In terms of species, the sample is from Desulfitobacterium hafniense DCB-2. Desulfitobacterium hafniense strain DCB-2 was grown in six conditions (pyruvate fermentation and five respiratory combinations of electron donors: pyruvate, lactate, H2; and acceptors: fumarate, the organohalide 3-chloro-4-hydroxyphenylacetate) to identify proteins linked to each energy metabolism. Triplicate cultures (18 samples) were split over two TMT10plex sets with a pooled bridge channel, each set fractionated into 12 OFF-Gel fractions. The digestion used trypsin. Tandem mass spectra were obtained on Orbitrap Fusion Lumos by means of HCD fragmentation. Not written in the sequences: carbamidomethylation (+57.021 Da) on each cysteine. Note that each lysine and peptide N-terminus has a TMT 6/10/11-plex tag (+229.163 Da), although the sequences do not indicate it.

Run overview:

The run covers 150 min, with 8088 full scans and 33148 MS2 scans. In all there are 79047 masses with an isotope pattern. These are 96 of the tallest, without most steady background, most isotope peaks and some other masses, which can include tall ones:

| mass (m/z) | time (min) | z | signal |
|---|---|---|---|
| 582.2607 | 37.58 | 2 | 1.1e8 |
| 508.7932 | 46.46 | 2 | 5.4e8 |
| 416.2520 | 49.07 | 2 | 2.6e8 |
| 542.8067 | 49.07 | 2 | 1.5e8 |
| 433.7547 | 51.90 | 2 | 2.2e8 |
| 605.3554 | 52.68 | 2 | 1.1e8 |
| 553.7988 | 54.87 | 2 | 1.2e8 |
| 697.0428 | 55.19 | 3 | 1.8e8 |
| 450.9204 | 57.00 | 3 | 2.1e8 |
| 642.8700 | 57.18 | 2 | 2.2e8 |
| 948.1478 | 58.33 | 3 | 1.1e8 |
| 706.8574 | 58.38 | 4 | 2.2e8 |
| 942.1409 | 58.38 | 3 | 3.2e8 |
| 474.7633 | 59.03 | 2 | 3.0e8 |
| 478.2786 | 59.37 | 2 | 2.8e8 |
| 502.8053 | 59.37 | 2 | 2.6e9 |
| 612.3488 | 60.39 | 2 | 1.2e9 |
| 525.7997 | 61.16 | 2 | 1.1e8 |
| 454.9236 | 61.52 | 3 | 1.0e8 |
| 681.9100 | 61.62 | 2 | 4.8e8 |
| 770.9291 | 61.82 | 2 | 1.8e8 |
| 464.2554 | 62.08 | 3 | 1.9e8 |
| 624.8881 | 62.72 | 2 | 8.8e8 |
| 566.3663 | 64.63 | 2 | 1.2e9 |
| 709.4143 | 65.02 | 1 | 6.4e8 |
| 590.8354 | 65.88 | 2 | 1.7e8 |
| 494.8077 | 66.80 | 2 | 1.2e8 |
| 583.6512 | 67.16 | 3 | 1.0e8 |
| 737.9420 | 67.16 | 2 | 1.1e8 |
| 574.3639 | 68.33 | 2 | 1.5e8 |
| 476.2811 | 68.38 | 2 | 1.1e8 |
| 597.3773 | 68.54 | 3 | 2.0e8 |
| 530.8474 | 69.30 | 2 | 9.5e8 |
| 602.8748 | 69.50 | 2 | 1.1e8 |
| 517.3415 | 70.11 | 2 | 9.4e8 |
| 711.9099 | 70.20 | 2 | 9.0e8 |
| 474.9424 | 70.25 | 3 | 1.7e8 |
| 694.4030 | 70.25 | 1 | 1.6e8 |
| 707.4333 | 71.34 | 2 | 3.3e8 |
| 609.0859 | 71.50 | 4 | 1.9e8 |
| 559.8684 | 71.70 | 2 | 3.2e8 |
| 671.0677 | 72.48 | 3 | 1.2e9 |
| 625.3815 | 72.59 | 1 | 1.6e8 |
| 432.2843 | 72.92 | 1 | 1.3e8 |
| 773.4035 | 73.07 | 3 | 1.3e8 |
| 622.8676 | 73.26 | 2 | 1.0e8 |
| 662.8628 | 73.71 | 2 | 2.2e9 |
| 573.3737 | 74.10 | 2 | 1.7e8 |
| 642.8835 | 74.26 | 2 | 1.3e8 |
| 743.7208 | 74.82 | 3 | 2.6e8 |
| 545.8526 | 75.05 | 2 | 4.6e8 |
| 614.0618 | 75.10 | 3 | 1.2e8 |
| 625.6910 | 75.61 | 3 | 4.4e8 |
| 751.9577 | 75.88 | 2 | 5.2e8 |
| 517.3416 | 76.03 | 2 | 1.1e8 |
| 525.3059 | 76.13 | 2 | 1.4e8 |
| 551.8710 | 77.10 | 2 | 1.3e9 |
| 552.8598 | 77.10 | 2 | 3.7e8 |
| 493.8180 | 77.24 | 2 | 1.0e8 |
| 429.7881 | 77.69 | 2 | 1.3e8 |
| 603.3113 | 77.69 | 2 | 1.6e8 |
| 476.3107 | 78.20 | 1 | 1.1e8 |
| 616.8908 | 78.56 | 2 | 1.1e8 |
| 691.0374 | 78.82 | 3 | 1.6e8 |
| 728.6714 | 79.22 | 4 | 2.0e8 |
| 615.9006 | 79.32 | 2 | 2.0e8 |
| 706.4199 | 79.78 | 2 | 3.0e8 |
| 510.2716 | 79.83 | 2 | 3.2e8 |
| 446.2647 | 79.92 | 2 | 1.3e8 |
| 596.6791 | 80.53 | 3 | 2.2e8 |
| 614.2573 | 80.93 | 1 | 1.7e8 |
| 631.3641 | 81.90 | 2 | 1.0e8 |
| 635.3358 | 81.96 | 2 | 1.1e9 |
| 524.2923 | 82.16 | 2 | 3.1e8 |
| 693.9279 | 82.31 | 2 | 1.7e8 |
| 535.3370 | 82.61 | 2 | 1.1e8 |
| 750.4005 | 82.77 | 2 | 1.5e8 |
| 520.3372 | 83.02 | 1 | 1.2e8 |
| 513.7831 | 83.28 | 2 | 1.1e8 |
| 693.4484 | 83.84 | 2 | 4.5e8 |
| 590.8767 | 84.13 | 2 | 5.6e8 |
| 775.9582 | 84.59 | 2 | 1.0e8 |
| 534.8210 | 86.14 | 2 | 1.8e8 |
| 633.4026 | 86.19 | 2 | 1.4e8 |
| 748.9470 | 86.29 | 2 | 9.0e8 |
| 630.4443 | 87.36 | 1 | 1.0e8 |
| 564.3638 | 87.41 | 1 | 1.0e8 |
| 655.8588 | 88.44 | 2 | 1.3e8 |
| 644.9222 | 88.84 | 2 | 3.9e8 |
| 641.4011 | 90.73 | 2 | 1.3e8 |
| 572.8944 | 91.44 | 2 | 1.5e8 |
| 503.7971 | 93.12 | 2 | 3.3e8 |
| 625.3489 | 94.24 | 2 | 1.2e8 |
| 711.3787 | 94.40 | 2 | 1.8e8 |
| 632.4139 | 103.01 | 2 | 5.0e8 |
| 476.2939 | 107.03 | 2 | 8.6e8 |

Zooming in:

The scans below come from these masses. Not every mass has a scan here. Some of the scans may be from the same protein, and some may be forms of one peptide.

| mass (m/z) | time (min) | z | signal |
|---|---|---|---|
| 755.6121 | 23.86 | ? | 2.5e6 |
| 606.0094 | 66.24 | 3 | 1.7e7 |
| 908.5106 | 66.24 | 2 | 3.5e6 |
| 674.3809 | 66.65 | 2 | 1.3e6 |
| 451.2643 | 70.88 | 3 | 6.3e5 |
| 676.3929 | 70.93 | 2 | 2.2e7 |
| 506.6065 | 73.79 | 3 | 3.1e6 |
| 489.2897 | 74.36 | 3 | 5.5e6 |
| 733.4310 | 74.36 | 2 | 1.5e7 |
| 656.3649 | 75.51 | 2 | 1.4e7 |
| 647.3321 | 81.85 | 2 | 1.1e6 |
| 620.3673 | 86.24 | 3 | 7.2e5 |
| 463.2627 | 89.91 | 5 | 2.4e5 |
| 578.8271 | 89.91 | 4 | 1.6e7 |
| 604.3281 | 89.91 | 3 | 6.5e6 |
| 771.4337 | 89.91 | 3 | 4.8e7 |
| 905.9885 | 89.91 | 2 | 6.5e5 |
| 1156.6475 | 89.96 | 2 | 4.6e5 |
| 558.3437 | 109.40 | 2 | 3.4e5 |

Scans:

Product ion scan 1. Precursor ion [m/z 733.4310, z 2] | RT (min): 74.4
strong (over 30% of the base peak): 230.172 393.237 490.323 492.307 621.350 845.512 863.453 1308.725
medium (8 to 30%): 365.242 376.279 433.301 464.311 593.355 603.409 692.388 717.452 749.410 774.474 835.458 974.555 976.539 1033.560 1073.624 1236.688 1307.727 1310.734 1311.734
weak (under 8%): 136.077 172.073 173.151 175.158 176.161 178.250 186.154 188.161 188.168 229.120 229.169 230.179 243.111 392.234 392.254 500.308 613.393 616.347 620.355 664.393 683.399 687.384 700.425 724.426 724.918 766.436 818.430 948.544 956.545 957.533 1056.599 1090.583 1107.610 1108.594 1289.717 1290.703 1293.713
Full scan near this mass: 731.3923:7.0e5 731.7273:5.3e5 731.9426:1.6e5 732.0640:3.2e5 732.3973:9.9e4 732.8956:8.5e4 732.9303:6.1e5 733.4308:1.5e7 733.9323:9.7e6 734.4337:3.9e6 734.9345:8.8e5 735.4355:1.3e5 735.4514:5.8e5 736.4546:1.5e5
Interpretation: YVEAGNLGGK, probability 99%
Fragment matches: 136.077 Imm-Y, 172.073 GN internal, 229.120 VE internal, 230.172 cleaved tag, 243.111 AGN internal, 365.242 a(1), 376.279 y(1), 393.237 b(1), 433.301 y(2), 464.311 a(2), 490.323 y(3), 492.307 b(2), 593.355 a(3), 603.409 y(4), 621.350 b(3), 664.393 a(4), 692.388 b(4), 700.425 y(5)-NH3, 717.452 y(5), 724.426 p-H2O(2+), 724.918 p-NH3(2+), 749.410 b(5), 774.474 y(6), 835.458 a(6), 845.512 y(7), 863.453 b(6), 948.544 a(7), 956.545 y(8)-H2O, 957.533 y(8)-NH3, 974.555 y(8), 976.539 b(7), 1033.560 b(8), 1056.599 y(9)-NH3, 1073.624 y(9), 1090.583 b(9)

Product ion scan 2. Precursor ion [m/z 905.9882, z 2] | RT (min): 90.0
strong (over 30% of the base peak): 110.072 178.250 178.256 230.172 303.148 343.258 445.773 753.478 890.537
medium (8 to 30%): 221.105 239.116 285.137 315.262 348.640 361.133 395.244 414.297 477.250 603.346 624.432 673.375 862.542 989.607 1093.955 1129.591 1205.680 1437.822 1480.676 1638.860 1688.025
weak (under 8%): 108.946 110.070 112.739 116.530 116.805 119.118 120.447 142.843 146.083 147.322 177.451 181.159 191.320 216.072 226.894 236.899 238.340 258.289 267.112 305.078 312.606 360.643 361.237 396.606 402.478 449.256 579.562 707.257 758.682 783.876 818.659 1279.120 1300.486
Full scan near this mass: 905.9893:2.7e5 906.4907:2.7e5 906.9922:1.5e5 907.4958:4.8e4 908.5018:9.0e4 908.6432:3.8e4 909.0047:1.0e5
Interpretation: LAPLEHVTDTTTHF, probability 99%
Fragment matches: 110.072 Imm-H, 230.172 cleaved tag, 285.137 y(2)-H2O, 303.148 y(2), 315.262 a(1), 343.258 b(1), 414.297 b(2), 477.250 PLEH internal, 603.346 b(9)(2+), 624.432 b(4), 753.478 b(5), 862.542 a(6), 890.537 b(6), 989.607 b(7), 1205.680 b(9)

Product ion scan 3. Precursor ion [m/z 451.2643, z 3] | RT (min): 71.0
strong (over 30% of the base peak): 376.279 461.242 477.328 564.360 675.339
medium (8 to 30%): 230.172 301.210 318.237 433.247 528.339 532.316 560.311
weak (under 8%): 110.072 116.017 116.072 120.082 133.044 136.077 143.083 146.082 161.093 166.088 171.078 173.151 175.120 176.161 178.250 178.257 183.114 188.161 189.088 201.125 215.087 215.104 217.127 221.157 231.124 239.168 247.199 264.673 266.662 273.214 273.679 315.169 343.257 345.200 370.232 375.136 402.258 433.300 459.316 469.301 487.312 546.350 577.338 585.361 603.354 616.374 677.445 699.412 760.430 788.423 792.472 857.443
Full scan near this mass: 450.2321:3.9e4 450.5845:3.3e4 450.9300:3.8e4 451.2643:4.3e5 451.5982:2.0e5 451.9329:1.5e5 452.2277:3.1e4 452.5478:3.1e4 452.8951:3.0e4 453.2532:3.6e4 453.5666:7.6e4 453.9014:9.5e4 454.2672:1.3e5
Interpretation: ACVDISTK, probability 99%
Fragment matches: 133.044 Imm-C(cam), 161.093 ST-CO internal, 171.078 ST-H2O internal, 183.114 IS-H2O internal, 189.088 ST internal, 201.125 IS internal, 215.104 VD internal, 230.172 cleaved tag, 239.168 y(2)(2+), 273.214 a(1), 273.679 y(3)-H2O(2+), 301.210 b(1), 375.136 CVD internal, 376.279 y(1), 433.247 a(2), 459.316 y(2)-H2O, 461.242 b(2), 477.328 y(2), 532.316 a(3), 546.350 y(3)-H2O, 560.311 b(3), 564.360 y(3), 675.339 b(4), 677.445 y(4), 760.430 a(5), 788.423 b(5), 792.472 y(5), 857.443 b(6)-H2O

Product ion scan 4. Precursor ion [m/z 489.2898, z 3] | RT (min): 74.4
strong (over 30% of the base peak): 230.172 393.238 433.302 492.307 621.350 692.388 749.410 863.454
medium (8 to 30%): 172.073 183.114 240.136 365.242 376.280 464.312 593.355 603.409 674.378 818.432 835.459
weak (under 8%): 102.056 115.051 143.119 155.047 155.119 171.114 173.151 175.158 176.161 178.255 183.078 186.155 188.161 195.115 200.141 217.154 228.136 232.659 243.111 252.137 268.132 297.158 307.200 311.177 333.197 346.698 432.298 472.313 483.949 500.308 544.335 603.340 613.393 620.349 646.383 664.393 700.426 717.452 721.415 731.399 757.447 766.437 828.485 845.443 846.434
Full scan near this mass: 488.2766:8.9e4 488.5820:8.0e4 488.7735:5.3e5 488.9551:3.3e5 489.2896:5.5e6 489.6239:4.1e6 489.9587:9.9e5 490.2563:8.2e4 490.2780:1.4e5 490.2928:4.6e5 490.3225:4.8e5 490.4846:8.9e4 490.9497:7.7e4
Same neutral mass as scan 1, at another charge and at about the same time. Shared peaks include that scan's b(3), b(4), b(5), b(6), y(1), y(2), y(4) and y(5).
Interpretation: YVEAGNLGGK, probability 99%
Fragment matches: 102.056 Imm-E, 115.051 GG internal, 143.119 LG-CO internal, 171.114 LG internal, 172.073 GN internal, 200.141 NL-CO internal, 217.154 y(2)(2+), 228.136 NL internal, 230.172 cleaved tag, 243.111 AGN internal, 365.242 a(1), 376.280 y(1), 393.238 b(1), 433.302 y(2), 464.312 a(2), 472.313 y(3)-H2O, 492.307 b(2), 593.355 a(3), 603.340 b(3)-H2O, 603.409 y(4), 621.350 b(3), 664.393 a(4), 674.378 b(4)-H2O, 692.388 b(4), 700.426 y(5)-NH3, 717.452 y(5), 721.415 a(5), 731.399 b(5)-H2O, 749.410 b(5), 757.447 y(6)-NH3, 828.485 y(7)-NH3, 835.459 a(6), 845.443 b(6)-H2O, 846.434 b(6)-NH3, 863.454 b(6)

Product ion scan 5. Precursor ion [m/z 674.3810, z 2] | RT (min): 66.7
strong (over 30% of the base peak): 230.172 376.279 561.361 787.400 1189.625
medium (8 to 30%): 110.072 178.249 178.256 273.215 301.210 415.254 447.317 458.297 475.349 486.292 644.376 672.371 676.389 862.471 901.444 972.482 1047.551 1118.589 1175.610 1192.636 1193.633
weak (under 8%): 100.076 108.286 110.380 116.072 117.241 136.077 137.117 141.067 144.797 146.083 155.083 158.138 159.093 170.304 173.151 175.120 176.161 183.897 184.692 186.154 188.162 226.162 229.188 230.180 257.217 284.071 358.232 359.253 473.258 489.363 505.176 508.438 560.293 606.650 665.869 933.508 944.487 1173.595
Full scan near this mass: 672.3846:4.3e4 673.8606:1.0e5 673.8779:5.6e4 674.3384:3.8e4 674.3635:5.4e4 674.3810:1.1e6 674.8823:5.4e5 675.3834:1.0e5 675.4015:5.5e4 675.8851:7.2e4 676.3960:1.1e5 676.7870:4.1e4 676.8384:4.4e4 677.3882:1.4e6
Interpretation: AGGAWDNAK, probability 99%
Fragment matches: 159.093 Imm-W, 230.172 cleaved tag, 273.215 a(1), 301.210 b(1), 358.232 b(2), 359.253 y(1)-NH3, 376.279 y(1), 415.254 b(3), 447.317 y(2), 458.297 a(4), 486.292 b(4), 561.361 y(3), 644.376 a(5), 665.869 p-NH3(2+), 672.371 b(5), 676.389 y(4), 787.400 b(6), 862.471 y(5), 901.444 b(7), 933.508 y(6), 944.487 a(8), 972.482 b(8), 1047.551 y(8)

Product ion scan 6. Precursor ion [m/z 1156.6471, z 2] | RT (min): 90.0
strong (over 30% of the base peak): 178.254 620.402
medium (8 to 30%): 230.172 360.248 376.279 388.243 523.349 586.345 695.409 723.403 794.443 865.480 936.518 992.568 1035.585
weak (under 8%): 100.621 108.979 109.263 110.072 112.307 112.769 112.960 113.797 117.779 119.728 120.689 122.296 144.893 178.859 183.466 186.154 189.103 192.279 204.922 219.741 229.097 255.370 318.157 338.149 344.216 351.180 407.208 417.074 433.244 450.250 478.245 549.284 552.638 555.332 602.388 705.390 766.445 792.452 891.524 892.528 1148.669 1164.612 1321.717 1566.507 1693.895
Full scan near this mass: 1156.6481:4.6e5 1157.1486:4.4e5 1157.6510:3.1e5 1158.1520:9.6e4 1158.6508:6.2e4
Interpretation: GTPTHAAAVIGDTVGDPFK, probability 99%
Fragment matches: 110.072 Imm-H, 230.172 cleaved tag, 351.180 HAAA internal, 360.248 a(2), 376.279 y(1), 388.243 b(2), 407.208 PTHA internal, 478.245 PTHAA internal, 523.349 y(2), 549.284 PTHAAA internal, 586.345 b(4), 602.388 y(3)-H2O, 620.402 y(3), 695.409 a(5), 705.390 b(5)-H2O, 723.403 b(5), 766.445 a(6), 792.452 y(5), 794.443 b(6), 865.480 b(7), 891.524 y(6), 892.528 y(6) 13C, 936.518 b(8), 992.568 y(7), 1035.585 b(9), 1148.669 b(10), 1164.612 y(9)

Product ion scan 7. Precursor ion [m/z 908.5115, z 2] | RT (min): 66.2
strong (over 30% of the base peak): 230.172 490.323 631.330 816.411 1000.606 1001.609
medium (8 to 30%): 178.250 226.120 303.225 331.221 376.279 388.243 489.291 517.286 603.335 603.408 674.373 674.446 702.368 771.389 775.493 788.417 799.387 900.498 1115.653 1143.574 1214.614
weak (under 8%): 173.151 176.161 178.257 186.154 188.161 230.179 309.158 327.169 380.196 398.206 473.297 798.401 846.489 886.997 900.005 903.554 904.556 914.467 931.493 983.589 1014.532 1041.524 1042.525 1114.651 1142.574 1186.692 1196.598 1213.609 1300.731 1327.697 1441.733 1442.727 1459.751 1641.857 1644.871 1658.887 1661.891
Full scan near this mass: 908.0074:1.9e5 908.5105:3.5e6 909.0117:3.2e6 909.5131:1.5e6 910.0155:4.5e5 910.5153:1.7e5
Interpretation: TGENANPQTALNK, probability 99%
Fragment matches: 226.120 PQ internal, 230.172 cleaved tag, 303.225 a(1), 309.158 PQT-H2O internal, 327.169 PQT internal, 331.221 b(1), 376.279 y(1), 388.243 b(2), 398.206 PQTA internal, 473.297 y(2)-NH3, 489.291 a(3), 490.323 y(2), 517.286 b(3), 603.335 a(4), 603.408 y(3), 631.330 b(4), 674.373 a(5), 674.446 y(4), 702.368 b(5), 775.493 y(5), 788.417 a(6), 798.401 b(6)-H2O, 799.387 b(6)-NH3, 816.411 b(6), 900.005 p-NH3(2+), 903.554 y(6), 983.589 y(7)-NH3, 1000.606 y(7), 1041.524 b(8), 1042.525 b(8) 13C, 1114.651 y(8), 1142.574 b(9), 1143.574 b(9) 13C, 1213.609 b(10)

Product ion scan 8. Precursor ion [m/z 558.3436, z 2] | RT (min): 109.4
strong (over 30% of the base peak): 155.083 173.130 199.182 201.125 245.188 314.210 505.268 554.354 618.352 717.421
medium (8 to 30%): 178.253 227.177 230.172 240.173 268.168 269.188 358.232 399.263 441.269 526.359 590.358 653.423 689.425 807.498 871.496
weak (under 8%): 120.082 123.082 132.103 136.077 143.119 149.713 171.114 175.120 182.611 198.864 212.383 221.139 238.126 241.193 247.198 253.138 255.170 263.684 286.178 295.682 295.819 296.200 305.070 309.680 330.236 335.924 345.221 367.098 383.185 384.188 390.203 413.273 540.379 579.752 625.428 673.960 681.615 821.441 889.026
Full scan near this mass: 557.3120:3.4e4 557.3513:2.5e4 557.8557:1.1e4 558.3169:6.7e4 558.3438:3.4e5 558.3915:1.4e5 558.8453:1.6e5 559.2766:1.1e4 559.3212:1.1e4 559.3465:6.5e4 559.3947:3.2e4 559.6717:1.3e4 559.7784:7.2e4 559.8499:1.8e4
Interpretation: QM(ox)IVPGLL, probability 99%
Fragment matches: 132.103 y(1), 227.177 y(2)-H2O, 230.172 cleaved tag, 245.188 y(2), 268.168 PGL internal, 330.236 a(1), 358.232 b(1), 399.263 y(4), 441.269 b(2)-CH4SO, 505.268 b(2), 554.354 b(3)-CH4SO, 590.358 a(3), 618.352 b(3), 653.423 b(4)-CH4SO, 689.425 a(4), 717.421 b(4), 807.498 b(6)-CH4SO, 871.496 b(6)

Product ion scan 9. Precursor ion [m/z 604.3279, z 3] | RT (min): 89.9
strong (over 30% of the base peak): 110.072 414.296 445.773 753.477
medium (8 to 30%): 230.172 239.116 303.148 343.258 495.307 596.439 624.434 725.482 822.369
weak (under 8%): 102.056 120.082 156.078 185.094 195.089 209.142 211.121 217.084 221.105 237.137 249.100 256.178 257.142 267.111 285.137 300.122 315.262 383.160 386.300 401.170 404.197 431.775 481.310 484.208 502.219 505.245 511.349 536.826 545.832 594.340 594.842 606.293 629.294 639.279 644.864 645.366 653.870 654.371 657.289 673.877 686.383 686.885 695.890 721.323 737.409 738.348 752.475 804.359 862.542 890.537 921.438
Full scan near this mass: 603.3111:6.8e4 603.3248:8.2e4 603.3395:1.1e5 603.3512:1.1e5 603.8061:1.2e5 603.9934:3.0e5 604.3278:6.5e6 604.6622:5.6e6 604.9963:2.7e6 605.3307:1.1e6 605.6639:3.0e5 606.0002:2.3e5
The same neutral mass as scan 2, in a different charge state and at about the same time. The peaks in common include that scan's b(1), b(2), b(4), b(5), b(6) and y(2).
Interpretation: LAPLEHVTDTTTHF, probability 99%
Fragment matches: 102.056 Imm-E, 110.072 Imm-H, 120.082 Imm-F, 209.142 HV-CO internal, 211.121 TH-CO internal, 217.084 TD internal, 221.105 TH-H2O internal, 230.172 cleaved tag, 237.137 HV internal, 239.116 TH internal, 249.100 EH-H2O internal, 267.111 EH internal, 285.137 y(2)-H2O, 303.148 y(2), 315.262 a(1), 343.258 b(1), 386.300 a(2), 404.197 y(3), 414.296 b(2), 445.773 b(6)(2+), 495.307 b(7)(2+), 505.245 y(4), 511.349 b(3), 536.826 b(8)-H2O(2+), 545.832 b(8)(2+), 594.340 b(9)-H2O(2+), 594.842 b(9)-H2O(2+) 13C, 596.439 a(4), 606.293 y(5), 624.434 b(4), 644.864 b(10)-H2O(2+), 645.366 b(10)-H2O(2+) 13C, 653.870 b(10)(2+), 654.371 b(10)(2+) 13C, 721.323 y(6), 725.482 a(5), 753.477 b(5), 804.359 y(7)-H2O, 822.369 y(7), 862.542 a(6), 890.537 b(6), 921.438 y(8)

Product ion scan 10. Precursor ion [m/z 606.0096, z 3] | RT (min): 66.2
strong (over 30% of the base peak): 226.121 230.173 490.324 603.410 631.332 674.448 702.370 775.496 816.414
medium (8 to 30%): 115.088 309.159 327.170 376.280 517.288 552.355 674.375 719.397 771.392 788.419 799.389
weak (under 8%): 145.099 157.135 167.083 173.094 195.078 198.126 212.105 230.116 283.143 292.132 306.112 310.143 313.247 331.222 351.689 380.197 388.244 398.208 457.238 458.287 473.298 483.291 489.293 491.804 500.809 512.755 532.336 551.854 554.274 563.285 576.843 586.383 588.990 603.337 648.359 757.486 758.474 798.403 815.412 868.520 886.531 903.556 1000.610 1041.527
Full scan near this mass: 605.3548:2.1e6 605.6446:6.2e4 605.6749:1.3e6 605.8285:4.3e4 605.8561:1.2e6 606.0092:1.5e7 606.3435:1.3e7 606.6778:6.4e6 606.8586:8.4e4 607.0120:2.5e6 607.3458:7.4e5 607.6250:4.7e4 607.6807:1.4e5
The same neutral mass as scan 7, at another charge and at about the same time. Shared peaks include scan 7's b(8), y(1), y(2), y(3), y(4), y(5), y(6) and y(7).
Interpretation: TGENANPQTALNK, probability 99%
Fragment matches: 145.099 TA-CO internal, 173.094 TA internal, 198.126 PQ-CO internal, 212.105 NP internal, 226.121 PQ internal, 230.116 QT internal, 230.173 cleaved tag, 283.143 ANP internal, 309.159 PQT-H2O internal, 327.170 PQT internal, 331.222 b(1), 376.280 y(1), 388.244 b(2), 398.208 PQTA internal, 473.298 y(2)-NH3, 489.293 a(3), 490.324 y(2), 491.804 y(7)-H2O(2+), 500.809 y(7)(2+), 517.288 b(3), 586.383 y(3)-NH3, 603.337 a(4), 603.410 y(3), 631.332 b(4), 674.375 a(5), 674.448 y(4), 702.370 b(5), 757.486 y(5)-H2O, 758.474 y(5)-NH3, 775.496 y(5), 788.419 a(6), 798.403 b(6)-H2O, 799.389 b(6)-NH3, 816.414 b(6), 886.531 y(6)-NH3, 903.556 y(6), 1000.610 y(7), 1041.527 b(8)

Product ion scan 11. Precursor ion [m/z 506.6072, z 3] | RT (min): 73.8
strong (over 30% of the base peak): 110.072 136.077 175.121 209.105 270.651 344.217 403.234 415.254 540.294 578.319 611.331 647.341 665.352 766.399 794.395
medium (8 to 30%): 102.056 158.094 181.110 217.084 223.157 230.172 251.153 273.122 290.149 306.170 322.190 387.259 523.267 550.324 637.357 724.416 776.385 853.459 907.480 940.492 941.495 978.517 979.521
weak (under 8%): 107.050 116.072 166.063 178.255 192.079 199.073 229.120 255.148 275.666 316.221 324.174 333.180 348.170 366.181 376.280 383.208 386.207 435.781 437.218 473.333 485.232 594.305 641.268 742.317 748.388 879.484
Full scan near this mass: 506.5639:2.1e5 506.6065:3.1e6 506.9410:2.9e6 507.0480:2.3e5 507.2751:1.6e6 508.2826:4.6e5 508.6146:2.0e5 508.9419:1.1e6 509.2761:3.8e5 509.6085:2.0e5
Interpretation: NAYSELAHLDR, probability 99%
Fragment matches: 102.056 Imm-E, 110.072 Imm-H, 136.077 Imm-Y, 158.094 y(1)-NH3, 175.121 y(1), 181.110 AH-CO internal, 199.073 SE-H2O internal, 209.105 AH internal, 217.084 SE internal, 223.157 HL-CO internal, 229.120 LD internal, 230.172 cleaved tag, 251.153 HL internal, 270.651 y(4)(2+), 273.122 y(2)-NH3, 290.149 y(2), 306.170 y(5)(2+), 316.221 a(1), 322.190 LAH internal, 344.217 b(1), 366.181 HLD internal, 386.207 y(3)-NH3, 387.259 a(2), 403.234 y(3), 415.254 b(2), 437.218 AHLD internal, 523.267 y(4)-NH3, 540.294 y(4), 550.324 a(3), 578.319 b(3), 594.305 y(5)-NH3, 611.331 y(5), 637.357 a(4), 647.341 b(4)-H2O, 665.352 b(4), 724.416 y(6), 766.399 a(5), 776.385 b(5)-H2O, 794.395 b(5), 853.459 y(7), 879.484 a(6), 907.480 b(6), 940.492 y(8), 978.517 b(7), 979.521 b(7) 13C

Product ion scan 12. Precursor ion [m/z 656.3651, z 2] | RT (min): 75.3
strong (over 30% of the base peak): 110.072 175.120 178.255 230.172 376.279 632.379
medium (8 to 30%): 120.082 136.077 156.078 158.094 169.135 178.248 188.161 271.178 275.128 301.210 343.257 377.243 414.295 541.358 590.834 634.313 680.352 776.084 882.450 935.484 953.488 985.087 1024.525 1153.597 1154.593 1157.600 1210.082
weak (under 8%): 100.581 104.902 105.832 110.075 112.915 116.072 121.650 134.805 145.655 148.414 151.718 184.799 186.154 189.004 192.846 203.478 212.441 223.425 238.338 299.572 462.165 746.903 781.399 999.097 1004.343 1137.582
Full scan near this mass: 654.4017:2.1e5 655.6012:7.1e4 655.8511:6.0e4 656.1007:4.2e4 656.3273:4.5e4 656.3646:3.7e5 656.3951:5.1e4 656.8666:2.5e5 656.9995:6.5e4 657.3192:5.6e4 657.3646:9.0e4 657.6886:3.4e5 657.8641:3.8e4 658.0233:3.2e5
Interpretation: FSTDTTAALR, probability 99%
Fragment matches: 120.082 Imm-F, 158.094 y(1)-NH3, 175.120 y(1), 230.172 cleaved tag, 271.178 y(2)-NH3, 377.243 b(1), 632.379 y(6), 680.352 b(4), 781.399 b(5), 882.450 b(6), 935.484 y(9), 953.488 b(7), 1024.525 b(8)

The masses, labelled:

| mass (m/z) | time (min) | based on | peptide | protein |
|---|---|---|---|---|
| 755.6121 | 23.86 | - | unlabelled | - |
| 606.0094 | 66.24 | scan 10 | TGENANPQTALNK | hppA |
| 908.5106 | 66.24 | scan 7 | TGENANPQTALNK | hppA |
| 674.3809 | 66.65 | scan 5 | AGGAWDNAK | hppA |
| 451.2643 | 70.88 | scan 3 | ACVDISTK | hppA |
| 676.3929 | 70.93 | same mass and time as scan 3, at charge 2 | ACVDISTK | hppA |
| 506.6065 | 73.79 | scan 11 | NAYSELAHLDR | hppA |
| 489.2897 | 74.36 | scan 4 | YVEAGNLGGK | hppA |
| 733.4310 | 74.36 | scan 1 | YVEAGNLGGK | hppA |
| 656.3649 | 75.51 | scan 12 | FSTDTTAALR | pyrH |
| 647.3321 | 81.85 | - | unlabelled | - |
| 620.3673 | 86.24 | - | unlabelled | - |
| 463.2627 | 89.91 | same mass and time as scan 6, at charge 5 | GTPTHAAAVIGDTVGDPFK | hppA |
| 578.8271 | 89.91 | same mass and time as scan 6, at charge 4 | GTPTHAAAVIGDTVGDPFK | hppA |
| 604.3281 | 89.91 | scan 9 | LAPLEHVTDTTTHF | Transcriptional regulator, AsnC family (B8FTJ8) |
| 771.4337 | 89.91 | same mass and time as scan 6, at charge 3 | GTPTHAAAVIGDTVGDPFK | hppA |
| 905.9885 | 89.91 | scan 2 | LAPLEHVTDTTTHF | Transcriptional regulator, AsnC family (B8FTJ8) |
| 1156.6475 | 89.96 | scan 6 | GTPTHAAAVIGDTVGDPFK | hppA |
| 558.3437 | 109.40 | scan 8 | QM(ox)IVPGLL | hppA |

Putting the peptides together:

- Scans 1, 3, 4, 5, 6, 7, 8, 10 and 11: 7 peptides of Putative K(+)-stimulated pyrophosphate-energized sodium pump (hppA, B8FXV7). These scans cover residues 275-287, 478-488, 550-557, 562-569, 607-615 and 617-645 of its 671 residues.